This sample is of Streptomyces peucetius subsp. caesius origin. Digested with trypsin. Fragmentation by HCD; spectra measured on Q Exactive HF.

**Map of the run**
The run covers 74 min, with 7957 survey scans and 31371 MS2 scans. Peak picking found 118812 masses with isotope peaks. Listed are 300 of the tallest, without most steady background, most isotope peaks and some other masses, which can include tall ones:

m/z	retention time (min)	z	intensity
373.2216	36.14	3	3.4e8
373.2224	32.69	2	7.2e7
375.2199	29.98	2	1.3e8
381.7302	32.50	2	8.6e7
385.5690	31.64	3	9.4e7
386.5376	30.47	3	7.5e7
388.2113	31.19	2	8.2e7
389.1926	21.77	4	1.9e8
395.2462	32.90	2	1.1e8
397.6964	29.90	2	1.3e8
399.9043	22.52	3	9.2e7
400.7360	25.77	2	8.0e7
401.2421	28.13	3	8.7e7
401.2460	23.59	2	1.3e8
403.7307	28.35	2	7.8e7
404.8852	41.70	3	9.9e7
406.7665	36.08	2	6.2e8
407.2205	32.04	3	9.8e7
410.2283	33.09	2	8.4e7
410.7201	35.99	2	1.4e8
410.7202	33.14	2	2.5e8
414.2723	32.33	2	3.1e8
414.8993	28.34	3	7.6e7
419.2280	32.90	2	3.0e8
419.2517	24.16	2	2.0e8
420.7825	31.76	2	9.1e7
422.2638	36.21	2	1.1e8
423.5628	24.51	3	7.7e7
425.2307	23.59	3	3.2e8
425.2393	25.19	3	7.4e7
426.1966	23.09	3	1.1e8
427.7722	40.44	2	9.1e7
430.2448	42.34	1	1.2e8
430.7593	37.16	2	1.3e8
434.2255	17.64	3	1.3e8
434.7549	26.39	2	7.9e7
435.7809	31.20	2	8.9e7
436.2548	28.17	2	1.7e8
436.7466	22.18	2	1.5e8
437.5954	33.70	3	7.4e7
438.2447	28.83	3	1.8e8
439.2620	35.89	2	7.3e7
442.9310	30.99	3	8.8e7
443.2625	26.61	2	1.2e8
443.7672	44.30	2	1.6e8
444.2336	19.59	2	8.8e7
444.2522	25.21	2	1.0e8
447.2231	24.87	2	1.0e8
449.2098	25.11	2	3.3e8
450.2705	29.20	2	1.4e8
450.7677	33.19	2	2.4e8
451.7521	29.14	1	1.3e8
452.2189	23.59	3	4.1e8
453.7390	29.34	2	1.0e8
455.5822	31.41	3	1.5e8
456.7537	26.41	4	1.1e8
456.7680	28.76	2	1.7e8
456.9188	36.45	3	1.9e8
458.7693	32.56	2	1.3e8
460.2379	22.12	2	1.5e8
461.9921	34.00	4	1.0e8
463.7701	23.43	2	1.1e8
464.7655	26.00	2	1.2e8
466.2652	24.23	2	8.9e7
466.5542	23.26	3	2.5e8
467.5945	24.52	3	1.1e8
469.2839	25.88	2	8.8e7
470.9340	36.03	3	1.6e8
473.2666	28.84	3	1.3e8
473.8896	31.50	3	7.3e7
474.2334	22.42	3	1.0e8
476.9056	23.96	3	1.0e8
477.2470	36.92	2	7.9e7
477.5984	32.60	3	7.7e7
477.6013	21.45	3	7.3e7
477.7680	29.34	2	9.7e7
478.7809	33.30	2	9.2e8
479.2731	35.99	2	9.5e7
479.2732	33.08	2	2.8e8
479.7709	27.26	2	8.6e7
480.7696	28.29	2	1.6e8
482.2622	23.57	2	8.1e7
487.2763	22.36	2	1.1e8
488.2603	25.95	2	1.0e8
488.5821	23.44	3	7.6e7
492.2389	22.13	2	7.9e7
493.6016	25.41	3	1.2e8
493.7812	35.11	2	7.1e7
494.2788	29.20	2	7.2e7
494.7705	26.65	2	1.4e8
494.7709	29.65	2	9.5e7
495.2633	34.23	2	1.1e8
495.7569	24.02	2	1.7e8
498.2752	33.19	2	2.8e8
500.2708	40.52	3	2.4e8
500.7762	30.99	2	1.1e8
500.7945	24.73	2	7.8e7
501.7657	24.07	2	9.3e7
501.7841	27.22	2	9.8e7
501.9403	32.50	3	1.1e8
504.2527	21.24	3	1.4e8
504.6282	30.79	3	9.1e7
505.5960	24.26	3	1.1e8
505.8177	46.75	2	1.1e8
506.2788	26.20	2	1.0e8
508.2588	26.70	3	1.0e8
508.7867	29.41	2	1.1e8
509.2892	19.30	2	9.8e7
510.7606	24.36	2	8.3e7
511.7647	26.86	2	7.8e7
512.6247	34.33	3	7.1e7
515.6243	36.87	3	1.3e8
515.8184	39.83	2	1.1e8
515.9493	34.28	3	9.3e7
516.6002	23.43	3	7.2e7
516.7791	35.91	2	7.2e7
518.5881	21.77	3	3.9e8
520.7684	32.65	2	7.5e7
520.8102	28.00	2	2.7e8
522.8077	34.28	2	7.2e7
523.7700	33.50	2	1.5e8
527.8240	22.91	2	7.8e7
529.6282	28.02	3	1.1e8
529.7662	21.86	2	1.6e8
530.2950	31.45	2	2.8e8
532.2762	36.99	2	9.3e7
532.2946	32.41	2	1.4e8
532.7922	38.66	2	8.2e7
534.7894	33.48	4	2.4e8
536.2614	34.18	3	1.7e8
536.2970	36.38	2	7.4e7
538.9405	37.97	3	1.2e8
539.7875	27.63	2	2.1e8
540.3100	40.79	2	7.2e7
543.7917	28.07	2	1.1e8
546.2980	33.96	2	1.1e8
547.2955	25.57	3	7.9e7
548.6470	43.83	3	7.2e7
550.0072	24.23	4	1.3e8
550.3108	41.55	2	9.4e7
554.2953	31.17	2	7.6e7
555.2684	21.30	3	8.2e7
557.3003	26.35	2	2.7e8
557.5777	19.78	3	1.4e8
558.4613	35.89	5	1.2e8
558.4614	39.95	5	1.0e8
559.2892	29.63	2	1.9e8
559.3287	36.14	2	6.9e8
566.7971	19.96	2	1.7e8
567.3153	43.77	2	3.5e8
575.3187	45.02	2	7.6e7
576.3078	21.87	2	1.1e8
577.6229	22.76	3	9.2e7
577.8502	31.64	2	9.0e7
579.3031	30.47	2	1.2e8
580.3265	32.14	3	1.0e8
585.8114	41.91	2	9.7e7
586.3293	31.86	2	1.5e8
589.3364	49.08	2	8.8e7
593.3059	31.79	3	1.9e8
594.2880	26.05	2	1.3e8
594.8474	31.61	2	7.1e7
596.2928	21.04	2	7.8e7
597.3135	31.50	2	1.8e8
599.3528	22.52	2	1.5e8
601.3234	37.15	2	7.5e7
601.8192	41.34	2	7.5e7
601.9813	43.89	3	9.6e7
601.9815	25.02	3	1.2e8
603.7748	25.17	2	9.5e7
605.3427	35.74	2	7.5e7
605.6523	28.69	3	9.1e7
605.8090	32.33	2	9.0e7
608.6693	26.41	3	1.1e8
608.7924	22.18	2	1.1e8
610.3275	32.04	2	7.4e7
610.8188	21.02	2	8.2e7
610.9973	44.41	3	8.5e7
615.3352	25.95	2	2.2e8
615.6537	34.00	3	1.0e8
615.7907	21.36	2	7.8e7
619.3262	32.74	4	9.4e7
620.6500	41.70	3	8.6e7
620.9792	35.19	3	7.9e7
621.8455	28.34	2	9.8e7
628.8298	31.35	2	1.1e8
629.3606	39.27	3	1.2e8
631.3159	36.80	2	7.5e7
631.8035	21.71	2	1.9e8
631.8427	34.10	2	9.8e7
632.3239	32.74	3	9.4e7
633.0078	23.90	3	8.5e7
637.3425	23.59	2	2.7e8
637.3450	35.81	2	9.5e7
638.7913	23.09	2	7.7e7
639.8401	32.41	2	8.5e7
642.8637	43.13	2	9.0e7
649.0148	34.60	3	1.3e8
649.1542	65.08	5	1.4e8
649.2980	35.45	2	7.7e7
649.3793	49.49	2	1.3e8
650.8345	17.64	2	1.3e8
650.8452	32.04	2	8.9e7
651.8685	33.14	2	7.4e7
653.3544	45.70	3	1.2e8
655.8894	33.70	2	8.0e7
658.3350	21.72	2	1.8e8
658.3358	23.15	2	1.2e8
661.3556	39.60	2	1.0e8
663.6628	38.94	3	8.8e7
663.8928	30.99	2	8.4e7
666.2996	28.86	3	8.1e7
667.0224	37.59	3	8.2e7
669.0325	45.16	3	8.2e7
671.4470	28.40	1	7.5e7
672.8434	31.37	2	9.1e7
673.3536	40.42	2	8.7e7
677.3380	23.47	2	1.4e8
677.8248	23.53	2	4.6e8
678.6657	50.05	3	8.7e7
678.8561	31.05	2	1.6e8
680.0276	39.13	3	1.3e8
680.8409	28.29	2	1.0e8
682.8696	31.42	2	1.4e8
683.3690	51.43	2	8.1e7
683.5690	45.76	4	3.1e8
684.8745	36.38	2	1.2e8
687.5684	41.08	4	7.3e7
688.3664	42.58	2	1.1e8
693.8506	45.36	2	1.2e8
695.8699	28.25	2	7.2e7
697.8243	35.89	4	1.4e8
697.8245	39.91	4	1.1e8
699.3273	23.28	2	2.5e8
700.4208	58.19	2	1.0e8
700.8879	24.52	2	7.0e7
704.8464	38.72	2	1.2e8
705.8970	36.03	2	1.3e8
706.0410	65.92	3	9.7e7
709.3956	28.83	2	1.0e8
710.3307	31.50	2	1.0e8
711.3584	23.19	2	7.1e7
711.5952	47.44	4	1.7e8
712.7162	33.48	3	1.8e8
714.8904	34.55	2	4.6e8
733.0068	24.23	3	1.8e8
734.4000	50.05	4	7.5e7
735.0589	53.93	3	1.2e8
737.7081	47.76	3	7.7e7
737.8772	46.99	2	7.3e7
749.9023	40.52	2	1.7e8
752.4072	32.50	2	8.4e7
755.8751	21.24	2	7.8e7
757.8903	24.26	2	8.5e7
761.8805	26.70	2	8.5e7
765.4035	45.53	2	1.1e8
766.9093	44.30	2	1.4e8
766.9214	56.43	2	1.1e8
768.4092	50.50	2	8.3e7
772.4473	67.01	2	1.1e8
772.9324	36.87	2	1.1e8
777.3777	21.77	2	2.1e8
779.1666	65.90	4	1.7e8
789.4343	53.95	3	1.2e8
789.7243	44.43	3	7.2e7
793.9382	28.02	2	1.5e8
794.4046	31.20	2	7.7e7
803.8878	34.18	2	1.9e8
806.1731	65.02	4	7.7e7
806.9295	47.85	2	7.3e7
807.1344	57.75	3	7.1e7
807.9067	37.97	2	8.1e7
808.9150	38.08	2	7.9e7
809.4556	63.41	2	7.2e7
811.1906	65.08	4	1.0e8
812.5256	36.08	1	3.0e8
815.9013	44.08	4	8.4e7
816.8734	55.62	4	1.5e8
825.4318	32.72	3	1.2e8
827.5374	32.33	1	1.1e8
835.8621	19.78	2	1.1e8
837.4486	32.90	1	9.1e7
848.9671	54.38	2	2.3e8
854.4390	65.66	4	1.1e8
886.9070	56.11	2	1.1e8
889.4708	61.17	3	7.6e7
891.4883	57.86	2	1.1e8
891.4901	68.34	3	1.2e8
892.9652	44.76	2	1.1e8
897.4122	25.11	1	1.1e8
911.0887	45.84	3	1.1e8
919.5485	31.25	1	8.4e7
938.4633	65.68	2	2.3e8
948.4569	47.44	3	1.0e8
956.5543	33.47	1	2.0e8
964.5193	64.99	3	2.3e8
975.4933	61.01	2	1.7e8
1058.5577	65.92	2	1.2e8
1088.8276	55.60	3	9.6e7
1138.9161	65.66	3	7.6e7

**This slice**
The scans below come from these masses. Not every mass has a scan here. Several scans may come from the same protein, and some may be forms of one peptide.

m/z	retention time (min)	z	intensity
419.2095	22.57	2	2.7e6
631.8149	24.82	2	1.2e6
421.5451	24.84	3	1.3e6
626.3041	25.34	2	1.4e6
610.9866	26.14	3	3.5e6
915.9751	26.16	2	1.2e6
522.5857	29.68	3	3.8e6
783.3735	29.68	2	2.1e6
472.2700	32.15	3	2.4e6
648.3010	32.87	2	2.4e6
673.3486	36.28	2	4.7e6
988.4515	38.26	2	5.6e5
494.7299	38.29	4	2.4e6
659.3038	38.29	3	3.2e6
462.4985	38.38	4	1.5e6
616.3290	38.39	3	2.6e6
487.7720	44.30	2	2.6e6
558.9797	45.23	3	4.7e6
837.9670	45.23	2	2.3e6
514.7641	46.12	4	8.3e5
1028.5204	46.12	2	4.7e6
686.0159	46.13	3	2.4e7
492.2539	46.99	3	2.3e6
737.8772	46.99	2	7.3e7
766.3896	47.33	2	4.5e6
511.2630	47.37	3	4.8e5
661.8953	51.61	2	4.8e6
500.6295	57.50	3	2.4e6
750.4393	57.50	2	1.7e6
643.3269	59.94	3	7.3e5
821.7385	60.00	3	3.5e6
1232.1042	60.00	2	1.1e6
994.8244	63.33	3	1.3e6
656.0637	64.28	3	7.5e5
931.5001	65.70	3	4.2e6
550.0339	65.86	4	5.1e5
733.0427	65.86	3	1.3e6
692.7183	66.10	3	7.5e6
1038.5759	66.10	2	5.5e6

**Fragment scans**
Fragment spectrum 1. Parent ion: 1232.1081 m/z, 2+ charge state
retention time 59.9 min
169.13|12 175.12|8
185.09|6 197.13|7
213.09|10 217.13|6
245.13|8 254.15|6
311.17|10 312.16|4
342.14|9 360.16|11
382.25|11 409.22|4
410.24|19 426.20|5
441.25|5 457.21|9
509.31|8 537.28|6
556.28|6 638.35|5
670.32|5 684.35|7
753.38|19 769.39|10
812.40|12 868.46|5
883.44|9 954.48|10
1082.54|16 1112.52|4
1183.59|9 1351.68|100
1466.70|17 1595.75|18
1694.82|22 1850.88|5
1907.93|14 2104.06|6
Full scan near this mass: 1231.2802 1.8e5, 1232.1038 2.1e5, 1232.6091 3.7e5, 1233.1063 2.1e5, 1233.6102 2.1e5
Interpretation: DPFPVGGVVEDPATGAAAGAFGAYAR [99%]
Protein: PhzF family phenazine biosynthesis protein (OGH68_30175, A0ABY6IEA9)
What each peak is: 175.12 is y1; 409.22 is y3; 537.28 is y5; 684.35 is y6; 812.40 is y8; 883.44 is y9; 954.48 is y10; 1082.54 is y12; 1183.59 is y13; 1351.68 is y15; 1466.70 is y16; 1595.75 is y17; 1694.82 is y18; 1850.88 is y20; 1907.93 is y21; 2104.06 is y23; 213.09 is b2; 360.16 is b3; 457.21 is b4; 556.28 is b5; 670.32 is b7; 769.39 is b8; 868.46 is b9; 1112.52 is b11; 342.14 is b3-18; 185.09 is a2; 169.13 is int. PV-28; 197.13 is int. PV; 217.13 is int. PF-28; 245.13 is int. PF; 254.15 is int. PVG; 311.17 is int. PVGG; 410.24 is int. PVGGV; 441.25 is int. PFPV; 509.31 is int. PVGGVV

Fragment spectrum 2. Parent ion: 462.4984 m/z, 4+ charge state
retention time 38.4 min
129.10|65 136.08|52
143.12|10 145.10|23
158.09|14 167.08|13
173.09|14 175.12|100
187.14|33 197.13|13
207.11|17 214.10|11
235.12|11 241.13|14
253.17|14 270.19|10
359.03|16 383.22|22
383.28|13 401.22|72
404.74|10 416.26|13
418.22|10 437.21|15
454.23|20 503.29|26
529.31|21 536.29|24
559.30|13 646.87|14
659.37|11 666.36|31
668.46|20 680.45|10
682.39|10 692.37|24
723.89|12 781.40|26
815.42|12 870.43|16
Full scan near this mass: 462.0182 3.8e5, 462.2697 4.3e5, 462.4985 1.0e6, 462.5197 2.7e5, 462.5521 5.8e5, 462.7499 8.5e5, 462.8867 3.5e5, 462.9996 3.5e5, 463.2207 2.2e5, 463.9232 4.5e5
Interpretation: ATLDEIRDAGLYKPER [60%] or ATIDEIRDAGLYKPER [25%]
Mass alone cannot separate the I and L versions.
Protein: 2-amino-3-ketobutyrate coenzyme A ligase (kbl, A0ABY6IGE9)
What each peak is (top candidate): 175.12 is y1; 401.22 is y3; 529.31 is y4; 692.37 is y5; 659.37 is y11^2+; 781.40 is y13^2+; 173.09 is b2; 723.89 is b13^2+; 158.09 is y1-17; 145.10 is a2; 270.19 is int. IR; 136.08 is imm Y

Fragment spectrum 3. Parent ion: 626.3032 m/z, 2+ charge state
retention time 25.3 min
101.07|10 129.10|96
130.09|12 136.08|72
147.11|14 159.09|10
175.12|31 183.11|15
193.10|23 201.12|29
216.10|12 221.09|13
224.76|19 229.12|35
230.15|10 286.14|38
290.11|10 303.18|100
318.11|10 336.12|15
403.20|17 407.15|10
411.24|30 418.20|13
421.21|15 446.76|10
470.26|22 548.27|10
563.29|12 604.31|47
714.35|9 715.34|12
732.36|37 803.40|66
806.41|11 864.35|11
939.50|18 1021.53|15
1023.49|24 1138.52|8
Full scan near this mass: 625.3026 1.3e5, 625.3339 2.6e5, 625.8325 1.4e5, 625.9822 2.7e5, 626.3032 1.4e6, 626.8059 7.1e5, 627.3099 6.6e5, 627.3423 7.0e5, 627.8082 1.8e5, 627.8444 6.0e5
Interpretation: LDGYAQSVDQR [99%]
Protein: FAD-binding oxidoreductase (OGH68_24785, A0ABY6IBH9)
What each peak is: 175.12 is y1; 303.18 is y2; 418.20 is y3; 604.31 is y5; 732.36 is y6; 803.40 is y7; 1023.49 is y9; 1138.52 is y10; 229.12 is b2; 286.14 is b3; 714.35 is y6-18; 715.34 is y6-17; 201.12 is a2; 193.10 is int. GY-28; 216.10 is int. QS; 221.09 is int. GY; 336.12 is int. DGY; 407.15 is int. DGYA; 101.07 is imm Q; 136.08 is imm Y

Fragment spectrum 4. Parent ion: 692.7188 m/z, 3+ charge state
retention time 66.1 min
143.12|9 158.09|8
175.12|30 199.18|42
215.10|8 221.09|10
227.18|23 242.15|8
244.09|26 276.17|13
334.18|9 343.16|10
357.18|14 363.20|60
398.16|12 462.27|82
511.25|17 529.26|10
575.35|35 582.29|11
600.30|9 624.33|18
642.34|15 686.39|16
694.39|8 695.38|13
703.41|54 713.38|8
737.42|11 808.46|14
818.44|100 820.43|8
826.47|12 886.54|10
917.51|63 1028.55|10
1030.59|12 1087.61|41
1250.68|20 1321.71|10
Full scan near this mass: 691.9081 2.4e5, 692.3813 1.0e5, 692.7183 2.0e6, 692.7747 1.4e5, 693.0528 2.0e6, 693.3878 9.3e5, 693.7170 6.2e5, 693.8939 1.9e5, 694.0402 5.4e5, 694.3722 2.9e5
Interpretation: ILTADGALAYGLVDQIVSTR [99%]
What each peak is: 175.12 is y1; 276.17 is y2; 363.20 is y3; 462.27 is y4; 575.35 is y5; 703.41 is y6; 818.44 is y7; 917.51 is y8; 1030.59 is y9; 1087.61 is y10; 1250.68 is y11; 1321.71 is y12; 227.18 is b2; 642.34 is b7; 826.47 is b9; 158.09 is y1-17; 686.39 is y6-17; 624.33 is b7-18; 737.42 is b8-18; 808.46 is b9-18; 1028.55 is b11-18; 199.18 is a2; 215.10 is int. VD; 221.09 is int. YG; 242.15 is int. QI; 244.09 is int. DQ; 334.18 is int. YGL; 343.16 is int. VDQ; 357.18 is int. DQI

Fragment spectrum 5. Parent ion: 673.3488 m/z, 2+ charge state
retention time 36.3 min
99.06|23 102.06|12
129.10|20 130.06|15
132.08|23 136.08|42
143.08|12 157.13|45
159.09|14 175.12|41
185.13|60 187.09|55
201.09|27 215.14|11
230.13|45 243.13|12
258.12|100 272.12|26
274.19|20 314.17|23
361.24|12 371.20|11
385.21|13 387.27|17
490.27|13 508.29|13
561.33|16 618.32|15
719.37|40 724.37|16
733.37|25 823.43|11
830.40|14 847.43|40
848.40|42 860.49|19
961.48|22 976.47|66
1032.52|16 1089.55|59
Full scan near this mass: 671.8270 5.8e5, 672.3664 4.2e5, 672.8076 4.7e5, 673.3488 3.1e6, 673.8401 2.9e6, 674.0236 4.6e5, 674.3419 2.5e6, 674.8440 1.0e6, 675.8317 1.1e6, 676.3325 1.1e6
Interpretation: LAEALDGDAELTK [99%]
Protein: Acyl-CoA synthetase (OGH68_10980, A0ABY6I4R0)
What each peak is: 361.24 is y3; 561.33 is y5; 733.37 is y7; 848.40 is y8; 961.48 is y9; 1032.52 is y10; 185.13 is b2; 314.17 is b3; 385.21 is b4; 129.10 is y1-18; 157.13 is a2; 272.12 is int. AEA; 102.06 is imm E

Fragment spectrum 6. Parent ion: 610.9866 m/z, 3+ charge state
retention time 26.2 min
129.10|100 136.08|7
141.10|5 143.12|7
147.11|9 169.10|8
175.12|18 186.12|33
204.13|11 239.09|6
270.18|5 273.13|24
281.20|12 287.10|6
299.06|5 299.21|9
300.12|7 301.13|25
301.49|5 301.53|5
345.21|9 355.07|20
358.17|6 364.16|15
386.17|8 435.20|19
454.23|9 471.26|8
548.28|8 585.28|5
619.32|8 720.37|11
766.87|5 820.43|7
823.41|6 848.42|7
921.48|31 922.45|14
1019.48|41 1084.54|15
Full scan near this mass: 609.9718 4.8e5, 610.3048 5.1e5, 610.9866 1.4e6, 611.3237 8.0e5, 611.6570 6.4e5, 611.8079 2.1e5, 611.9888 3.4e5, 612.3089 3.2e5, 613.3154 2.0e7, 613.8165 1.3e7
Interpretation: GKLGDNVKPSDTALAC(+57.02)GK [70%] or GKLGDNVKPSDTAIAC(+57.02)GK [30%]
Mass alone cannot separate the I and L versions.
Protein: Protein translocase subunit SecD (secD, A0ABY6I5T5)
What each peak is (top candidate): 147.11 is y1; 204.13 is y2; 364.16 is y3; 435.20 is y4; 548.28 is y5; 619.32 is y6; 720.37 is y7; 1019.48 is y10; 766.87 is y15^2+; 823.41 is y16^2+; 186.12 is b2; 299.21 is b3; 471.26 is b5; 129.10 is y1-18; 169.10 is b2-17; 281.20 is b3-18; 141.10 is b3-18^2+; 454.23 is b5-17; 287.10 is int. GDN; 300.12 is int. PSD; 386.17 is int. GDNV; 585.28 is int. PSDTAL

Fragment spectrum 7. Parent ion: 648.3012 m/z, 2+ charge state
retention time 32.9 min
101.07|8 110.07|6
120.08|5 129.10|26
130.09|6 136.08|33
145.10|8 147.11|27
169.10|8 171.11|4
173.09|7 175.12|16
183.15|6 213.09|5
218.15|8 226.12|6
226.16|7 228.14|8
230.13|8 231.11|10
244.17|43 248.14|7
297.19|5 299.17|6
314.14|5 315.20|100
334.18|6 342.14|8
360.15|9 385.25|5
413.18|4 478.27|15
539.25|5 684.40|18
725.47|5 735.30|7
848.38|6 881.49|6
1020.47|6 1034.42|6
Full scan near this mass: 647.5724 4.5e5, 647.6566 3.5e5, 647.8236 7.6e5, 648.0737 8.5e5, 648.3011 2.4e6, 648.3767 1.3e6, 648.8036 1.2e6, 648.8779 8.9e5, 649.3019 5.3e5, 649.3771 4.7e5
Interpretation: QFTALDC(+57.02)TDPK [99%]
Protein: Protein translocase subunit SecD (secD, A0ABY6I5T5)
What each peak is: 147.11 is y1; 244.17 is y2; 735.30 is y6; 848.38 is y7; 1020.47 is y9; 129.10 is y1-18; 130.09 is y1-17; 226.16 is y2-18; 360.15 is b3-17; 1034.42 is b9-18; 101.07 is a1; 248.14 is a2; 120.08 is imm F

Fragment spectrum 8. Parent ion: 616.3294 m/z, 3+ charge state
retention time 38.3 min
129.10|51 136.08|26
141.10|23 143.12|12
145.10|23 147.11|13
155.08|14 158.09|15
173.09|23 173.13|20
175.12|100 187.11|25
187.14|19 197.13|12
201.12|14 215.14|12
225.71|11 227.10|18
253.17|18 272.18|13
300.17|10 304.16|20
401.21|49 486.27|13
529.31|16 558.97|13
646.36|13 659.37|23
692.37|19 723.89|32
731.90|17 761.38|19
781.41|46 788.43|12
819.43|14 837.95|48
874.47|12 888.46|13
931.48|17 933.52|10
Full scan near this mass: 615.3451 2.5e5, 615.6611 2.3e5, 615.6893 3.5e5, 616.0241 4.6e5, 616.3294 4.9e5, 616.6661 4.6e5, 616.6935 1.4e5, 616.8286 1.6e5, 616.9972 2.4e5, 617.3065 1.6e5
Interpretation: ATLDEIRDAGLYKPER [70%] or ATIDEIRDAGLYKPER [30%]
Mass alone cannot separate the I and L versions.
Protein: 2-amino-3-ketobutyrate coenzyme A ligase (kbl, A0ABY6IGE9)
What each peak is (top candidate): 175.12 is y1; 304.16 is y2; 401.21 is y3; 529.31 is y4; 692.37 is y5; 933.52 is y8; 659.37 is y11^2+; 781.41 is y13^2+; 837.95 is y14^2+; 558.97 is y14^3+; 888.46 is y15^2+; 173.09 is b2; 723.89 is b13^2+; 158.09 is y1-17; 788.43 is y6-17; 155.08 is b2-18; 145.10 is a2; 187.14 is int. TL-28; 197.13 is int. TL-18; 215.14 is int. TL; 227.10 is int. PE; 136.08 is imm Y

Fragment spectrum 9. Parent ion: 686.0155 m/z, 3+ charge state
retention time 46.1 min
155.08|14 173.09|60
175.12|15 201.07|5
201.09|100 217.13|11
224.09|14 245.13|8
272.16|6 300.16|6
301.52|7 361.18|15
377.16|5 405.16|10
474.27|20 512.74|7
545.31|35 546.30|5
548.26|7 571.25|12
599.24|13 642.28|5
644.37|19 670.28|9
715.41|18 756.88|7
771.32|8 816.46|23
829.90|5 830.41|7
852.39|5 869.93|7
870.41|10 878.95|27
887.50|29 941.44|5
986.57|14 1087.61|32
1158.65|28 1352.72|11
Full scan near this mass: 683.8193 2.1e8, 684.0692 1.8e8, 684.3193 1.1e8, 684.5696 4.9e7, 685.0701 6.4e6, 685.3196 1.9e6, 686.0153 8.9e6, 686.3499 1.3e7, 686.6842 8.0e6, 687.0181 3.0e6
Interpretation: AEVPFC(+57.02)GHATVATAVALGER [99%]
Protein: PhzF family phenazine biosynthesis protein (OGH68_30175, A0ABY6IEA9)
What each peak is: 175.12 is y1; 361.18 is y3; 474.27 is y4; 545.31 is y5; 644.37 is y6; 715.41 is y7; 816.46 is y8; 887.50 is y9; 986.57 is y10; 1087.61 is y11; 1158.65 is y12; 1352.72 is y14; 756.88 is y15^2+; 878.95 is y17^2+; 201.09 is b2; 300.16 is b3; 869.93 is y17-18^2+; 173.09 is a2; 272.16 is a3; 217.13 is int. PF-28; 245.13 is int. PF; 405.16 is int. PFC(+57.02); 599.24 is int. PFC(+57.02)GH

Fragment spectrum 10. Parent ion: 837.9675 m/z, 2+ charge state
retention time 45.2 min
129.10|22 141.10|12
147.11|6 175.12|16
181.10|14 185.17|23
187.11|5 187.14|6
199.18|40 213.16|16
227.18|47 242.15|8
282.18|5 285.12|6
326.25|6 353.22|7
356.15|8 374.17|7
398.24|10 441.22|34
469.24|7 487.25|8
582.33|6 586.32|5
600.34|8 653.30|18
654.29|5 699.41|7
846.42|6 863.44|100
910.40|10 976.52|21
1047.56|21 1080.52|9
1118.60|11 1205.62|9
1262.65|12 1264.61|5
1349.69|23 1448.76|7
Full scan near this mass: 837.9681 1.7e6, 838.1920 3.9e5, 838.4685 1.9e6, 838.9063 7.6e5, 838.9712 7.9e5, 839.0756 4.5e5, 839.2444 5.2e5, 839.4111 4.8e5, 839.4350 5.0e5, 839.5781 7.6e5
Interpretation: LLVSGSAALPLPDHER [99%]
Protein: Acyl-CoA synthetase (OGH68_10980, A0ABY6I4R0)
What each peak is: 175.12 is y1; 441.22 is y3; 653.30 is y5; 863.44 is y7; 976.52 is y8; 1047.56 is y9; 1118.60 is y10; 1205.62 is y11; 1262.65 is y12; 1349.69 is y13; 1448.76 is y14; 227.18 is b2; 326.25 is b3; 699.41 is b8; 846.42 is y7-17; 199.18 is a2; 185.17 is int. LV-28; 187.11 is int. VS; 213.16 is int. LV; 282.18 is int. ALP; 353.22 is int. AALP

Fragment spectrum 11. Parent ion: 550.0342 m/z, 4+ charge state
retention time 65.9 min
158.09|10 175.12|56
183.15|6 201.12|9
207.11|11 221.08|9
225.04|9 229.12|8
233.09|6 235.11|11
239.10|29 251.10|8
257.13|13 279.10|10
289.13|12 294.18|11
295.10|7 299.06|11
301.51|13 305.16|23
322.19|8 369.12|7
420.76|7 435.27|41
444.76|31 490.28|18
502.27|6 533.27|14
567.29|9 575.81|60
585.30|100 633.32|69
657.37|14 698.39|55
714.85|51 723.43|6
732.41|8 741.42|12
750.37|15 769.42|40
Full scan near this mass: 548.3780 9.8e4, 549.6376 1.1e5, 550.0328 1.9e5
Interpretation: ERLADLAYDFDRLEALMR [99%]
Protein: PhzF family phenazine biosynthesis protein (OGH68_30175, A0ABY6IEA9)
What each peak is: 175.12 is y1; 490.28 is y4; 732.41 is y6; 444.76 is y7^2+; 502.27 is y8^2+; 575.81 is y9^2+; 633.32 is y10^2+; 714.85 is y11^2+; 750.37 is y12^2+; 585.30 is b5; 698.39 is b6; 769.42 is b7; 158.09 is y1-17; 289.13 is y2-17; 567.29 is b5-18; 741.42 is a7; 201.12 is int. DL-28; 207.11 is int. AY-28; 229.12 is int. DL; 235.11 is int. AY; 251.10 is int. YD-28; 279.10 is int. YD

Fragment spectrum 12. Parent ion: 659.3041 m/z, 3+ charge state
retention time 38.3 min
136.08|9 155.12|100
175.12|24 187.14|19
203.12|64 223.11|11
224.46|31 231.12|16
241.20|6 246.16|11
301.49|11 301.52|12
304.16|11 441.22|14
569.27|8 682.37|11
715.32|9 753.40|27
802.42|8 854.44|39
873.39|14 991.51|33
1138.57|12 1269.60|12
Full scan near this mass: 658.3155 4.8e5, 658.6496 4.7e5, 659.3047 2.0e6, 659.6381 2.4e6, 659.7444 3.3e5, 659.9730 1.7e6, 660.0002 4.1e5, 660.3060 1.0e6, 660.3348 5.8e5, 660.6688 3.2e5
Interpretation: VMSTQC(+57.02)MFHTALQHER [99%]
Protein: FAD-binding oxidoreductase (OGH68_24785, A0ABY6IBH9)
What each peak is: 175.12 is y1; 304.16 is y2; 441.22 is y3; 569.27 is y4; 682.37 is y5; 753.40 is y6; 854.44 is y7; 991.51 is y8; 1138.57 is y9; 1269.60 is y10; 715.32 is y11^2+; 873.39 is y14^2+; 231.12 is b2; 203.12 is a2

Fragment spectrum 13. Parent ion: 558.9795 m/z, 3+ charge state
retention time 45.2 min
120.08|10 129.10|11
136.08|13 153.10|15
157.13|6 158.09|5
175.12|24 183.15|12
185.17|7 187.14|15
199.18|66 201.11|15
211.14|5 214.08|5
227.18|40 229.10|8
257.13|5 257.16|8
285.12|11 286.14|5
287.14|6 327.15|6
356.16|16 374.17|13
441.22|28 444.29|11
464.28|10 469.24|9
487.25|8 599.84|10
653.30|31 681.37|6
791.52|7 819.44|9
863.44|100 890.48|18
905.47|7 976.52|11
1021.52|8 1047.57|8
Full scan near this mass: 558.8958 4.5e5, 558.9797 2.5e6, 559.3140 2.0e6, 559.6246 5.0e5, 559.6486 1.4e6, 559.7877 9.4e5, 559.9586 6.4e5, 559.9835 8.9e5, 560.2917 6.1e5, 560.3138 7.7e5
Same neutral mass as scan 10, in a different charge state and at about the same time. The peaks in common include that scan's b2, y1, y3, y5, y7, y8 and y9.
Interpretation: LLVSGSAALPLPDHER [90%]
Protein: Acyl-CoA synthetase (OGH68_10980, A0ABY6I4R0)
What each peak is: 175.12 is y1; 441.22 is y3; 653.30 is y5; 327.15 is y5^2+; 863.44 is y7; 976.52 is y8; 1047.57 is y9; 227.18 is b2; 158.09 is y1-17; 287.14 is y2-17; 199.18 is a2; 183.15 is int. LP-28; 211.14 is int. LP

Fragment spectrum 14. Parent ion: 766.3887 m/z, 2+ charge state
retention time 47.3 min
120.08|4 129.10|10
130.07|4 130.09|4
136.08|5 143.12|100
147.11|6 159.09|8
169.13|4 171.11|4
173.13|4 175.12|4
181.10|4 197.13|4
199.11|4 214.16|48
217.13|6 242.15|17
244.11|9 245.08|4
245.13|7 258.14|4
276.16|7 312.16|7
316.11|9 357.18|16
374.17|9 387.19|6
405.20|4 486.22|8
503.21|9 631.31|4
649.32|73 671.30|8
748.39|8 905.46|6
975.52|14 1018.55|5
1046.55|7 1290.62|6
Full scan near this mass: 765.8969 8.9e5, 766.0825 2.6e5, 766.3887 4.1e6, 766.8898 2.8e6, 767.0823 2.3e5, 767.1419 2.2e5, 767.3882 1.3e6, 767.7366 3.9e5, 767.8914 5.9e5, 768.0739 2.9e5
Interpretation: (+57.02)-LADEAGGLVPFEEK [90%]
What each peak is: 147.11 is y1; 276.16 is y2; 405.20 is y3; 649.32 is y5; 748.39 is y6; 975.52 is y9; 1046.55 is y10; 1290.62 is y12; 171.11 is b1; 242.15 is b2; 357.18 is b3; 486.22 is b4; 671.30 is b7; 129.10 is y1-18; 130.09 is y1-17; 258.14 is y2-18; 387.19 is y3-18; 631.31 is y5-18; 143.12 is a1; 214.16 is a2; 169.13 is int. VP-28; 197.13 is int. VP; 217.13 is int. PF-28; 245.08 is int. DE; 245.13 is int. PF; 316.11 is int. ADE; 374.17 is int. PFE; 503.21 is int. PFEE; 120.08 is imm F

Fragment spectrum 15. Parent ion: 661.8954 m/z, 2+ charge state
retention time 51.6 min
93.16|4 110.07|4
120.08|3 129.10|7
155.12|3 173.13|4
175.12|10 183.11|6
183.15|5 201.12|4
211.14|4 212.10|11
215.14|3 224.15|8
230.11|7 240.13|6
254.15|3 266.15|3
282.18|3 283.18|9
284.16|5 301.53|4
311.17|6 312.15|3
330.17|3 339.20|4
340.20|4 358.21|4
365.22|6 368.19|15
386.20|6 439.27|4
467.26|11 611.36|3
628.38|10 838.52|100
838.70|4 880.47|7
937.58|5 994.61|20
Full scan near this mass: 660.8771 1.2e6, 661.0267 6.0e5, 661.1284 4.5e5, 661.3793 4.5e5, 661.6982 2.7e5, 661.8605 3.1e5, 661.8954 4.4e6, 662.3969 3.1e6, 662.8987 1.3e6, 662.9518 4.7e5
Interpretation: AGTVGVPLPGVSLR [90%]
Protein: Acyl-CoA synthetase (OGH68_10980, A0ABY6I4R0)
What each peak is: 175.12 is y1; 628.38 is y6; 838.52 is y8; 937.58 is y9; 994.61 is y10; 230.11 is b3; 386.20 is b5; 358.21 is y3-17; 611.36 is y6-17; 212.10 is b3-18; 311.17 is b4-18; 368.19 is b5-18; 467.26 is b6-18; 173.13 is int. TV-28; 183.11 is int. TV-18; 183.15 is int. PL-28; 201.12 is int. TV; 211.14 is int. PL; 254.15 is int. GVP; 365.22 is int. PLPG

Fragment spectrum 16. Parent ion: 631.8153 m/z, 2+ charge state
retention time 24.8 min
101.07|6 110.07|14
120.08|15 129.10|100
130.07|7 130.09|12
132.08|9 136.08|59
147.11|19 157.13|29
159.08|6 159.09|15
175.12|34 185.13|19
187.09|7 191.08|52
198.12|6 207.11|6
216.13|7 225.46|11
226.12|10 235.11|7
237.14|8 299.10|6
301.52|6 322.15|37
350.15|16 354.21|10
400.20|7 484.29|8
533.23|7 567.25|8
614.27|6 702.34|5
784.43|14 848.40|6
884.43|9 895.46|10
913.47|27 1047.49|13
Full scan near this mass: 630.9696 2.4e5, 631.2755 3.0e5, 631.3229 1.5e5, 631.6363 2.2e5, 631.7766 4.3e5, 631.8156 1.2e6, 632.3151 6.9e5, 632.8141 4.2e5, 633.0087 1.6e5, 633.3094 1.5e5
Interpretation: YWETAQHVTK [90%]
Protein: FAD-binding oxidoreductase (OGH68_24785, A0ABY6IBH9)
What each peak is: 147.11 is y1; 484.29 is y4; 784.43 is y7; 913.47 is y8; 350.15 is b2; 129.10 is y1-18; 130.09 is y1-17; 895.46 is y8-18; 322.15 is a2; 101.07 is imm Q; 110.07 is imm H; 136.08 is imm Y; 159.09 is imm W

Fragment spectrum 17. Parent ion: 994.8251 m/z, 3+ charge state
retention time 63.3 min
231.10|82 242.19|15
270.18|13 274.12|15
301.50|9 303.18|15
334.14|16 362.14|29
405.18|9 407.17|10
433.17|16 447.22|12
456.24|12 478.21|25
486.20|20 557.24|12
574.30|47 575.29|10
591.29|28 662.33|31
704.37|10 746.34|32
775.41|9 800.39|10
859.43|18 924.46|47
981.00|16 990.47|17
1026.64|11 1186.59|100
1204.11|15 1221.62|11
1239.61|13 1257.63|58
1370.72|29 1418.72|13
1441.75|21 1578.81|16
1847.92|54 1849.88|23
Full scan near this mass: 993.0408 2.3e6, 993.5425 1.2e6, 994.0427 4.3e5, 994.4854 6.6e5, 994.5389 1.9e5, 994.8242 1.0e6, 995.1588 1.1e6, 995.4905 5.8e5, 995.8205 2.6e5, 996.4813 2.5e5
Interpretation: TEMAAAGFEILPGDHAIAPVMIGDAAEAGR isolated at M+1 [99%]
Protein: 2-amino-3-ketobutyrate coenzyme A ligase (kbl, A0ABY6IGE9)
What each peak is: 303.18 is y3; 574.30 is y6; 746.34 is y8; 859.43 is y9; 990.47 is y10; 1186.59 is y12; 1257.63 is y13; 1370.72 is y14; 1441.75 is y15; 1578.81 is y16; 1847.92 is y19; 924.46 is y19^2+; 981.00 is y20^2+; 1204.11 is y24^2+; 1239.61 is y25^2+; 231.10 is b2; 362.14 is b3; 433.17 is b4; 486.20 is b5-18; 557.24 is b6-18; 334.14 is a3; 274.12 is int. MAA; 405.18 is int. AGFE; 407.17 is int. PGDH; 447.22 is int. GFEI; 478.21 is int. PGDHA; 591.29 is int. PGDHAI

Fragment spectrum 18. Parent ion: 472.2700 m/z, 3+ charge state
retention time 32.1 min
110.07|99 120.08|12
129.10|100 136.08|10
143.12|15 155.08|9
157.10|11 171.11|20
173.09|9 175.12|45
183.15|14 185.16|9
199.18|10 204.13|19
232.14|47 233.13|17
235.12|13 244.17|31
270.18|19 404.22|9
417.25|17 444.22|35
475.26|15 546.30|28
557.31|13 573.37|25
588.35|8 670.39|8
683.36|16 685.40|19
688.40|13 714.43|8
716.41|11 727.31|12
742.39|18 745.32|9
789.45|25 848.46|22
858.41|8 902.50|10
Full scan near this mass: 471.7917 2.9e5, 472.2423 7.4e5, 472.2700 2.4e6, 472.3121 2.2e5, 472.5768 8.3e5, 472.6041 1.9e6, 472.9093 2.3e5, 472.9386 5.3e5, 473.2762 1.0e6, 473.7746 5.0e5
Interpretation: HPLTAVLHAAGTAR [90%]
What each peak is: 175.12 is y1; 404.22 is y4; 475.26 is y5; 546.30 is y6; 683.36 is y7; 235.12 is b2; 714.43 is b7-18; 110.07 is imm H

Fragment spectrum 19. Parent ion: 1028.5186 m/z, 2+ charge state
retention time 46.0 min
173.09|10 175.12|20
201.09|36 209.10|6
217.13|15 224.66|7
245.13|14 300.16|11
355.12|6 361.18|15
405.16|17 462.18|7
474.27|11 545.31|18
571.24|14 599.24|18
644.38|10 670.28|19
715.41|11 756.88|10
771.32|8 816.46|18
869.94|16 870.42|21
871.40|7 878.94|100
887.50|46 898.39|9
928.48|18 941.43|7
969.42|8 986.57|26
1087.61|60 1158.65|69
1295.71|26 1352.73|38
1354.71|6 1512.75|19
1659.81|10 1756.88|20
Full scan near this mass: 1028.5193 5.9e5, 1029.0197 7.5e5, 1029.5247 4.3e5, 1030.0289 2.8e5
Same neutral mass as scan 9, at another charge and at about the same time. The peaks in common include scan 9's y8, y9, y10, y11, y12, y14, y15^2+ and y17^2+.
Interpretation: AEVPFC(+57.02)GHATVATAVALGER [99%]
Protein: PhzF family phenazine biosynthesis protein (OGH68_30175, A0ABY6IEA9)
What each peak is: 175.12 is y1; 361.18 is y3; 474.27 is y4; 545.31 is y5; 644.38 is y6; 715.41 is y7; 816.46 is y8; 887.50 is y9; 986.57 is y10; 1087.61 is y11; 1158.65 is y12; 1295.71 is y13; 1352.73 is y14; 1512.75 is y15; 756.88 is y15^2+; 1756.88 is y17; 878.94 is y17^2+; 928.48 is y18^2+; 201.09 is b2; 300.16 is b3; 898.39 is b8; 969.42 is b9; 869.94 is y17-18^2+; 173.09 is a2; 941.43 is a9; 209.10 is int. HA; 217.13 is int. PF-28; 245.13 is int. PF; 355.12 is int. C(+57.02)GH; 405.16 is int. PFC(+57.02); 462.18 is int. PFC(+57.02)G; 599.24 is int. PFC(+57.02)GH; 670.28 is int. PFC(+57.02)GHA

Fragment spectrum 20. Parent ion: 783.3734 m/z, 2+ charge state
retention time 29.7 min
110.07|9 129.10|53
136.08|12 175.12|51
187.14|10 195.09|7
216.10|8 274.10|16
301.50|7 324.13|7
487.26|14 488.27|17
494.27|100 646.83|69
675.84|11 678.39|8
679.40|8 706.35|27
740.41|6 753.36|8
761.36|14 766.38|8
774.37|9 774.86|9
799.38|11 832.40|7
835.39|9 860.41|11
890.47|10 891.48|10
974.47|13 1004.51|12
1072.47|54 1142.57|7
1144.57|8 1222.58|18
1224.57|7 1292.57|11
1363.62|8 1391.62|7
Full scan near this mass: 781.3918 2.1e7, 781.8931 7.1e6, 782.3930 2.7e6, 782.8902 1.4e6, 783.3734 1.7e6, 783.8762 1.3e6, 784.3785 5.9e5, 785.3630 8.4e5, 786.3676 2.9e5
Interpretation: TGDMAVREPDGYVR [90%]
Protein: Acyl-CoA synthetase (OGH68_10980, A0ABY6I4R0)
What each peak is: 175.12 is y1; 494.27 is y4; 706.35 is y6; 835.39 is y7; 646.83 is y11^2+; 274.10 is b3; 860.41 is b8; 1072.47 is b10; 1292.57 is b12; 1391.62 is b13; 974.47 is y8-17; 1144.57 is y10-17; 832.40 is a8; 774.37 is precursor-18^2+; 774.86 is precursor-17^2+; 136.08 is imm Y

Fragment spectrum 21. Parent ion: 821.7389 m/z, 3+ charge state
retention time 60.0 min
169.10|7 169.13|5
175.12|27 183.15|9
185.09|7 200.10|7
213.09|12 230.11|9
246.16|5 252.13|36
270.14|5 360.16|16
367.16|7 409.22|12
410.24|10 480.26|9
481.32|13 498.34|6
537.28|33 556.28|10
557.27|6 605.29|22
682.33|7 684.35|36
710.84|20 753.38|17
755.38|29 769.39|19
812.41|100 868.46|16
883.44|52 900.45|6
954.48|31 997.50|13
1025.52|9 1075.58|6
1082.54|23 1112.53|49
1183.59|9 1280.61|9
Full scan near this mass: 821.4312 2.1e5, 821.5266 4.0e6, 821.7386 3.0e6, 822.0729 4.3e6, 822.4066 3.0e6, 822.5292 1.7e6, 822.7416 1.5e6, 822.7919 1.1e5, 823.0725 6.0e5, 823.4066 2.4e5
The same neutral mass as scan 1, at another charge and at about the same time. Recurring here: scan 1's y3, y5, y6, y8, y9, y10, y12 and y13.
Interpretation: DPFPVGGVVEDPATGAAAGAFGAYAR [99%]
Protein: PhzF family phenazine biosynthesis protein (OGH68_30175, A0ABY6IEA9)
What each peak is: 175.12 is y1; 246.16 is y2; 409.22 is y3; 480.26 is y4; 537.28 is y5; 684.35 is y6; 755.38 is y7; 812.41 is y8; 883.44 is y9; 954.48 is y10; 1025.52 is y11; 1082.54 is y12; 1183.59 is y13; 213.09 is b2; 360.16 is b3; 556.28 is b5; 769.39 is b8; 868.46 is b9; 997.50 is b10; 1112.53 is b11; 1280.61 is b13; 185.09 is a2; 169.10 is int. PA; 200.10 is int. GAA; 230.11 is int. ATG; 252.13 is int. PAT-18; 270.14 is int. PAT; 410.24 is int. PVGGV

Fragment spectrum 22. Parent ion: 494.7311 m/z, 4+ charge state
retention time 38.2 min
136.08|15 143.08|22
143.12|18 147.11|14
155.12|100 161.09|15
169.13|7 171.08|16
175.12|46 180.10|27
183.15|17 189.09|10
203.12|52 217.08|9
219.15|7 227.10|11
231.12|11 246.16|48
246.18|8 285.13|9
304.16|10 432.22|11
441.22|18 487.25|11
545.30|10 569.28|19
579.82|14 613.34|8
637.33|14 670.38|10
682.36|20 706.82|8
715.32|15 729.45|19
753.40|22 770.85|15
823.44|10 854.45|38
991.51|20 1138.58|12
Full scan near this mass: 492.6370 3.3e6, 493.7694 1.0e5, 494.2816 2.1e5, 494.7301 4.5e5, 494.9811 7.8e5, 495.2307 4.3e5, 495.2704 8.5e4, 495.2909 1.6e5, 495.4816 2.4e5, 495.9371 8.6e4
Same neutral mass as scan 12, in a different charge state and at about the same time. Shared peaks include that scan's y3, y4, y5, y6, y7, y8, y9 and y11^2+.
Interpretation: VMSTQC(+57.02)MFHTALQHER [99%]
Protein: FAD-binding oxidoreductase (OGH68_24785, A0ABY6IBH9)
What each peak is: 175.12 is y1; 304.16 is y2; 441.22 is y3; 569.28 is y4; 682.36 is y5; 753.40 is y6; 854.45 is y7; 991.51 is y8; 1138.58 is y9; 715.32 is y11^2+; 231.12 is b2; 487.25 is y8-18^2+; 706.82 is y11-17^2+; 770.85 is y12-17^2+; 203.12 is a2; 161.09 is int. ST-28; 171.08 is int. ST-18; 189.09 is int. ST; 285.13 is int. FH

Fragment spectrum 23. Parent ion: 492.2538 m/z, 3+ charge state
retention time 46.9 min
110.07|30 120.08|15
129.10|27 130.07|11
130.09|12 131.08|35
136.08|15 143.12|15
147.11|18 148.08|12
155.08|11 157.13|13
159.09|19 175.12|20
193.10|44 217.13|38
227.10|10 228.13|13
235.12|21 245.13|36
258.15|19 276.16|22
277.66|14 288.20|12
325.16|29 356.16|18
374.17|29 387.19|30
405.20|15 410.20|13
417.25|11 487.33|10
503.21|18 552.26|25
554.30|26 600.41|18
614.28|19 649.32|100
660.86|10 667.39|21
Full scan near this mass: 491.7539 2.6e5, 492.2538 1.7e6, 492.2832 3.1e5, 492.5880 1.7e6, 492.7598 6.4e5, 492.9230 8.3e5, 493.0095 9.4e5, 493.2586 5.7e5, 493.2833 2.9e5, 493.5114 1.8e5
Against scan 14, the neutral mass is about 57.02 Da lighter. The peaks in common include scan 14's y1, y2, y3 and y5. Shifted by that mass: scan 14's b7 to 614.28.
Interpretation: LADEAGGLVPFEEK [90%]
What each peak is: 147.11 is y1; 276.16 is y2; 405.20 is y3; 552.26 is y4; 649.32 is y5; 325.16 is y5^2+; 614.28 is b7; 129.10 is y1-18; 130.09 is y1-17; 258.15 is y2-18; 130.07 is y2-17^2+; 387.19 is y3-18; 157.13 is a2; 228.13 is int. GGL; 356.16 is int. PFE-18; 374.17 is int. PFE; 503.21 is int. PFEE; 120.08 is imm F

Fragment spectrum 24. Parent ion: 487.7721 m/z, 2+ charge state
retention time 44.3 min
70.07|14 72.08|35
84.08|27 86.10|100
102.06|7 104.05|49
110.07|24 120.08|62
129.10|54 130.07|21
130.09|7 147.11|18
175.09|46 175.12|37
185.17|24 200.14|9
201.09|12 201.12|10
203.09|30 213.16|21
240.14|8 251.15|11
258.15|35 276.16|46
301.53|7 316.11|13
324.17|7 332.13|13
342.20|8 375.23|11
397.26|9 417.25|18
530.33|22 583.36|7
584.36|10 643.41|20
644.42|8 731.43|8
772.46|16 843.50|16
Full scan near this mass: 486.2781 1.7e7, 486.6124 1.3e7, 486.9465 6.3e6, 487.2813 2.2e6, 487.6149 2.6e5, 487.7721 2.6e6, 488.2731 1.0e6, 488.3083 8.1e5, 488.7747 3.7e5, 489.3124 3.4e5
Interpretation: MAELLLER [99%]
Protein: 2-amino-3-ketobutyrate coenzyme A ligase (kbl, A0ABY6IGE9)
What each peak is: 175.12 is y1; 417.25 is y3; 530.33 is y4; 643.41 is y5; 772.46 is y6; 843.50 is y7; 203.09 is b2; 332.13 is b3; 175.09 is a2; 201.09 is int. AE; 86.10 is imm L/I; 102.06 is imm E; 104.05 is imm M

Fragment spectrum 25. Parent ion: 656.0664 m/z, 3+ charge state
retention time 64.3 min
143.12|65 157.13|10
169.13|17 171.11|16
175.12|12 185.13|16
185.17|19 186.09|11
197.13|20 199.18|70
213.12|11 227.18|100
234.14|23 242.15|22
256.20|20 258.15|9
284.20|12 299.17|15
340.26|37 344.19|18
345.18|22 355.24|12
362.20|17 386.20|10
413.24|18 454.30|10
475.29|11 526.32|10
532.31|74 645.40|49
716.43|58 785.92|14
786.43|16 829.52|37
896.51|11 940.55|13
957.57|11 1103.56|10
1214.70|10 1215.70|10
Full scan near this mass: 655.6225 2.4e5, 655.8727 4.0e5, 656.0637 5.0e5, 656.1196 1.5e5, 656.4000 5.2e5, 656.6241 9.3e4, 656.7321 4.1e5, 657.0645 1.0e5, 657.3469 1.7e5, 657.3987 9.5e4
Interpretation: ILIVGAGQSGLQLALGLQSK [99%]
Protein: FAD-binding oxidoreductase (OGH68_24785, A0ABY6IBH9)
What each peak is: 234.14 is y2; 362.20 is y3; 475.29 is y4; 532.31 is y5; 645.40 is y6; 716.43 is y7; 829.52 is y8; 957.57 is y9; 1214.70 is y12; 227.18 is b2; 340.26 is b3; 896.51 is b10; 344.19 is y3-18; 345.18 is y3-17; 258.15 is y5-17^2+; 940.55 is y9-17; 199.18 is a2; 143.12 is int. GL-28; 157.13 is int. LA-28; 171.11 is int. GL; 185.13 is int. LA; 186.09 is int. GQ; 242.15 is int. LQ; 284.20 is int. LGL; 299.17 is int. GLQ; 355.24 is int. LQL; 386.20 is int. QSGL; 1215.70 is y12 iso1

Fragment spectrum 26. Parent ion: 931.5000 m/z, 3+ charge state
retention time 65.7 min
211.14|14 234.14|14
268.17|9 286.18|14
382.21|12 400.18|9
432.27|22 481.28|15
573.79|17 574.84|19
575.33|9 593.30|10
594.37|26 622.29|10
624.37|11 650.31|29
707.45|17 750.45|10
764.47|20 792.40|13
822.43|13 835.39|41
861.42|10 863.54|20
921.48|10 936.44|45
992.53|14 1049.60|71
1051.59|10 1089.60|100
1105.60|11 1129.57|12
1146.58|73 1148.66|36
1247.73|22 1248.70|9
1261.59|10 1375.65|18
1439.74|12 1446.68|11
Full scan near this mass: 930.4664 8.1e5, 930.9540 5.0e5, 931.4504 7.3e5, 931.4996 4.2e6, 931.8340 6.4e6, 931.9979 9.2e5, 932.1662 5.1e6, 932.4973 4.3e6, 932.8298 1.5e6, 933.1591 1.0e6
Interpretation: LPGGGLVLGVADVVVANDPITGQGSNSASK [98%]
Protein: FAD-binding oxidoreductase (OGH68_24785, A0ABY6IBH9)
What each peak is: 234.14 is y2; 650.31 is y7; 835.39 is y9; 936.44 is y10; 1146.58 is y12; 573.79 is y12^2+; 1261.59 is y13; 1375.65 is y14; 1446.68 is y15; 211.14 is b2; 268.17 is b3; 382.21 is b5; 594.37 is b7; 707.45 is b8; 764.47 is b9; 863.54 is b10; 1049.60 is b12; 1148.66 is b13; 1247.73 is b14; 622.29 is y13-18^2+; 400.18 is int. VAND; 481.28 is int. PGGGLV

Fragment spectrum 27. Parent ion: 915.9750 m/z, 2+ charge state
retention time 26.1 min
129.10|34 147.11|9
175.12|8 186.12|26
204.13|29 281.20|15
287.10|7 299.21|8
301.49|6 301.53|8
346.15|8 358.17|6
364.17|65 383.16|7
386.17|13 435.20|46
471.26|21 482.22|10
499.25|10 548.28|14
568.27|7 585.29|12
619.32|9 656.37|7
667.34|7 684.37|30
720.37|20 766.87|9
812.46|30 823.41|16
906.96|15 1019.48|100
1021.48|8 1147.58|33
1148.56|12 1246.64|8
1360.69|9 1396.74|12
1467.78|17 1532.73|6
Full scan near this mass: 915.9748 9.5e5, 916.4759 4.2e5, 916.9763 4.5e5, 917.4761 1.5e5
Interpretation: GKLGDNVKPSDTALAC(+57.02)GK [70%] or GKLGDNVKPSDTAIAC(+57.02)GK [30%]
Mass alone cannot separate the I and L versions.
Protein: Protein translocase subunit SecD (secD, A0ABY6I5T5)
What each peak is (top candidate): 147.11 is y1; 204.13 is y2; 364.17 is y3; 435.20 is y4; 548.28 is y5; 619.32 is y6; 720.37 is y7; 1019.48 is y10; 1147.58 is y11; 1246.64 is y12; 1360.69 is y13; 1532.73 is y15; 766.87 is y15^2+; 823.41 is y16^2+; 186.12 is b2; 299.21 is b3; 471.26 is b5; 585.29 is b6; 684.37 is b7; 812.46 is b8; 1396.74 is b14; 1467.78 is b15; 129.10 is y1-18; 346.15 is y3-18; 281.20 is b3-18; 568.27 is b6-17; 667.34 is b7-17; 906.96 is precursor-18^2+; 287.10 is int. GDN; 386.17 is int. GDNV

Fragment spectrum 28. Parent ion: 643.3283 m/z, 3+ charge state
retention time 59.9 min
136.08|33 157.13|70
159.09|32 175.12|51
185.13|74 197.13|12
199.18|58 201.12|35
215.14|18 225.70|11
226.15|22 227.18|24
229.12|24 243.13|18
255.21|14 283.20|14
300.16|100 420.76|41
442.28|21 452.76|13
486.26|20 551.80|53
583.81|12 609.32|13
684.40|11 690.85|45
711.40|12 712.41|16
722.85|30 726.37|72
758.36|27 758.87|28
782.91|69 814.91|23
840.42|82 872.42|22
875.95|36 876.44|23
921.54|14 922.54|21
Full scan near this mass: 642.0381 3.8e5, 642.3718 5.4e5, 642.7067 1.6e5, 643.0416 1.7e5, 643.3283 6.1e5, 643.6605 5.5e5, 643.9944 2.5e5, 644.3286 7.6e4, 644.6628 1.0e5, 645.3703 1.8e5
Interpretation: LADLAYDFDRLEALM(+15.99)R [90%]
Protein: PhzF family phenazine biosynthesis protein (OGH68_30175, A0ABY6IEA9)
What each peak is: 175.12 is y1; 452.76 is y7^2+; 583.81 is y9^2+; 722.85 is y11^2+; 758.36 is y12^2+; 814.91 is y13^2+; 872.42 is y14^2+; 185.13 is b2; 300.16 is b3; 442.28 is y4-64; 420.76 is y7-64^2+; 551.80 is y9-64^2+; 690.85 is y11-64^2+; 726.37 is y12-64^2+; 782.91 is y13-64^2+; 840.42 is y14-64^2+; 157.13 is a2; 136.08 is imm Y; 758.87 is y12^2+ iso1

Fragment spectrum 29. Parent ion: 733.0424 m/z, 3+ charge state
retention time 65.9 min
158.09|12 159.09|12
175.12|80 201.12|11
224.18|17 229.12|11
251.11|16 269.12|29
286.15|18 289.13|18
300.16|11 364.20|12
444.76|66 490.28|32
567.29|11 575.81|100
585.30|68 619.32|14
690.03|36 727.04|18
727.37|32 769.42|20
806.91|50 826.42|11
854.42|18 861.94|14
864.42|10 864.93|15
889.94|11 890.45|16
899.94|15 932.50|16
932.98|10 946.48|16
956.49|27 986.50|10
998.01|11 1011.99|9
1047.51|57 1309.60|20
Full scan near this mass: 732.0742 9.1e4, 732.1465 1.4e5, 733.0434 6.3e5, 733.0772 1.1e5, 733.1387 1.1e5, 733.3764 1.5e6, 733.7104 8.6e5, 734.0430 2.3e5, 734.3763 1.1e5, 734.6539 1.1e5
Same neutral mass as scan 11, in a different charge state and at about the same time. The peaks in common include that scan's b5, b7, y1, y4, y7^2+ and y9^2+.
Interpretation: ERLADLAYDFDRLEALMR [99%]
Protein: PhzF family phenazine biosynthesis protein (OGH68_30175, A0ABY6IEA9)
What each peak is: 175.12 is y1; 490.28 is y4; 619.32 is y5; 444.76 is y7^2+; 575.81 is y9^2+; 806.91 is y13^2+; 864.42 is y14^2+; 899.94 is y15^2+; 956.49 is y16^2+; 690.03 is y17^3+; 286.15 is b2; 585.30 is b5; 769.42 is b7; 1047.51 is b9; 1309.60 is b11; 854.42 is b14^2+; 889.94 is b15^2+; 946.48 is b16^2+; 1011.99 is b17^2+; 158.09 is y1-17; 289.13 is y2-17; 986.50 is y8-17; 269.12 is b2-17; 567.29 is b5-18; 727.04 is precursor-18^3+; 727.37 is precursor-17^3+; 201.12 is int. DL-28; 229.12 is int. DL; 300.16 is int. LAD; 864.93 is y14^2+ iso1; 890.45 is b15^2+ iso1

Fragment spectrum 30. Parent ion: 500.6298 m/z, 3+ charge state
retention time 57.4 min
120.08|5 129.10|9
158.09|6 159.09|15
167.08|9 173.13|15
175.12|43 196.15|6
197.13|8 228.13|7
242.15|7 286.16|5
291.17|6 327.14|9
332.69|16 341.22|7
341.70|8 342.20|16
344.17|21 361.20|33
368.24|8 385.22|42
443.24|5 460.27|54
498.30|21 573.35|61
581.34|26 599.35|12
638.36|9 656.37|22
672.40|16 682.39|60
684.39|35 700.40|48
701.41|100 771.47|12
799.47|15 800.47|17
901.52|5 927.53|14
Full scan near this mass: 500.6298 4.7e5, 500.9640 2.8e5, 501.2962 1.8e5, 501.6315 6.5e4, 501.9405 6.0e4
Interpretation: RLDLTTVQLVWR [99%]
Protein: PhzF family phenazine biosynthesis protein (OGH68_30175, A0ABY6IEA9)
What each peak is: 175.12 is y1; 361.20 is y2; 460.27 is y3; 573.35 is y4; 701.41 is y5; 800.47 is y6; 901.52 is y7; 385.22 is b3; 498.30 is b4; 599.35 is b5; 700.40 is b6; 799.47 is b7; 927.53 is b8; 158.09 is y1-17; 344.17 is y2-17; 443.24 is y3-17; 684.39 is y5-17; 581.34 is b5-18; 291.17 is b5-18^2+; 682.39 is b6-18; 341.70 is b6-18^2+; 672.40 is a6; 771.47 is a7; 228.13 is int. VQ; 242.15 is int. QL; 286.16 is int. VW; 341.22 is int. VQL; 342.20 is int. LDL; 159.09 is imm W

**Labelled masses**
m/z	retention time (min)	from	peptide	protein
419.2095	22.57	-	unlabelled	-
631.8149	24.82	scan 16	YWETAQHVTK	FAD-binding oxidoreductase (A0ABY6IBH9)
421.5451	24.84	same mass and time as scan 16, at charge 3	YWETAQHVTK	FAD-binding oxidoreductase (A0ABY6IBH9)
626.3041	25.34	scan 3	LDGYAQSVDQR	FAD-binding oxidoreductase (A0ABY6IBH9)
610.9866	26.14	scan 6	GKLGDNVKPSDTALAC(+57.02)GK (I or L uncertain)	secD
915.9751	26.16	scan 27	GKLGDNVKPSDTALAC(+57.02)GK (I or L uncertain)	secD
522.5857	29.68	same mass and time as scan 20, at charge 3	TGDMAVREPDGYVR	Acyl-CoA synthetase (A0ABY6I4R0)
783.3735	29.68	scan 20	TGDMAVREPDGYVR	Acyl-CoA synthetase (A0ABY6I4R0)
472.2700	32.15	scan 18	HPLTAVLHAAGTAR	-
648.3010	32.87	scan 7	QFTALDC(+57.02)TDPK	secD
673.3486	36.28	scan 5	LAEALDGDAELTK	Acyl-CoA synthetase (A0ABY6I4R0)
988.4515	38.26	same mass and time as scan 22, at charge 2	VMSTQC(+57.02)MFHTALQHER	FAD-binding oxidoreductase (A0ABY6IBH9)
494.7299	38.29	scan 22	VMSTQC(+57.02)MFHTALQHER	FAD-binding oxidoreductase (A0ABY6IBH9)
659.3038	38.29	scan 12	VMSTQC(+57.02)MFHTALQHER	FAD-binding oxidoreductase (A0ABY6IBH9)
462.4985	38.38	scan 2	ATLDEIRDAGLYKPER (I or L uncertain)	kbl
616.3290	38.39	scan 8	ATLDEIRDAGLYKPER (I or L uncertain)	kbl
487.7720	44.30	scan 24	MAELLLER	kbl
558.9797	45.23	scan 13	LLVSGSAALPLPDHER	Acyl-CoA synthetase (A0ABY6I4R0)
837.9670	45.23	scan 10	LLVSGSAALPLPDHER	Acyl-CoA synthetase (A0ABY6I4R0)
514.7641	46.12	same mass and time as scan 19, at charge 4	AEVPFC(+57.02)GHATVATAVALGER	PhzF family phenazine biosynthesis protein (A0ABY6IEA9)
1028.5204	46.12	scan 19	AEVPFC(+57.02)GHATVATAVALGER	PhzF family phenazine biosynthesis protein (A0ABY6IEA9)
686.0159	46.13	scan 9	AEVPFC(+57.02)GHATVATAVALGER	PhzF family phenazine biosynthesis protein (A0ABY6IEA9)
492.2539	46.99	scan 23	LADEAGGLVPFEEK	-
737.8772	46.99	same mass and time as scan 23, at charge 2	LADEAGGLVPFEEK	-
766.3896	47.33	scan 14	(+57.02)-LADEAGGLVPFEEK	-
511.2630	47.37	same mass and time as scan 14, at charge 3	(+57.02)-LADEAGGLVPFEEK	-
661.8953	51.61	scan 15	AGTVGVPLPGVSLR	Acyl-CoA synthetase (A0ABY6I4R0)
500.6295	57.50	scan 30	RLDLTTVQLVWR	PhzF family phenazine biosynthesis protein (A0ABY6IEA9)
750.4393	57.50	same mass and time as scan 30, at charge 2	RLDLTTVQLVWR	PhzF family phenazine biosynthesis protein (A0ABY6IEA9)
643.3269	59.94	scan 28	LADLAYDFDRLEALM(+15.99)R	PhzF family phenazine biosynthesis protein (A0ABY6IEA9)
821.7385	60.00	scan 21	DPFPVGGVVEDPATGAAAGAFGAYAR	PhzF family phenazine biosynthesis protein (A0ABY6IEA9)
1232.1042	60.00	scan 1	DPFPVGGVVEDPATGAAAGAFGAYAR	PhzF family phenazine biosynthesis protein (A0ABY6IEA9)
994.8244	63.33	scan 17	TEMAAAGFEILPGDHAIAPVMIGDAAEAGR isolated at M+1	kbl
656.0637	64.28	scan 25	ILIVGAGQSGLQLALGLQSK	FAD-binding oxidoreductase (A0ABY6IBH9)
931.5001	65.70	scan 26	LPGGGLVLGVADVVVANDPITGQGSNSASK	FAD-binding oxidoreductase (A0ABY6IBH9)
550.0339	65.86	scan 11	ERLADLAYDFDRLEALMR	PhzF family phenazine biosynthesis protein (A0ABY6IEA9)
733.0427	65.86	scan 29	ERLADLAYDFDRLEALMR	PhzF family phenazine biosynthesis protein (A0ABY6IEA9)
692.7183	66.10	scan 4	ILTADGALAYGLVDQIVSTR	-
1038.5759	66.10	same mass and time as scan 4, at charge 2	ILTADGALAYGLVDQIVSTR	-

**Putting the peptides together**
- Scans 1, 9, 11, 19, 21, 28, 29 and 30: 5 peptides of PhzF family phenazine biosynthesis protein (OGH68_30175, A0ABY6IEA9). These scans cover residues 76-95, 178-207 and 217-242 of its 288 residues.
- Scans 2, 8, 17 and 24: 3 peptides of 2-amino-3-ketobutyrate coenzyme A ligase (kbl, A0ABY6IGE9). These scans cover residues 11-26 and 312-349 of its 397 residues.
- Scans 3, 12, 16, 22, 25 and 26: 5 peptides of FAD-binding oxidoreductase (OGH68_24785, A0ABY6IBH9). These scans cover residues 4-23, 43-58, 94-104, 284-313 and 342-351 of its 411 residues.
- Scans 5, 10, 13, 15 and 20: 4 peptides of Acyl-CoA synthetase (OGH68_10980, A0ABY6I4R0). These scans cover residues 235-247, 254-269, 301-314 and 363-376 of its 481 residues.
- Scans 6, 7 and 27: 2 peptides of Protein translocase subunit SecD (secD, A0ABY6I5T5). These scans cover residues 230-240 and 243-260 of its 591 residues.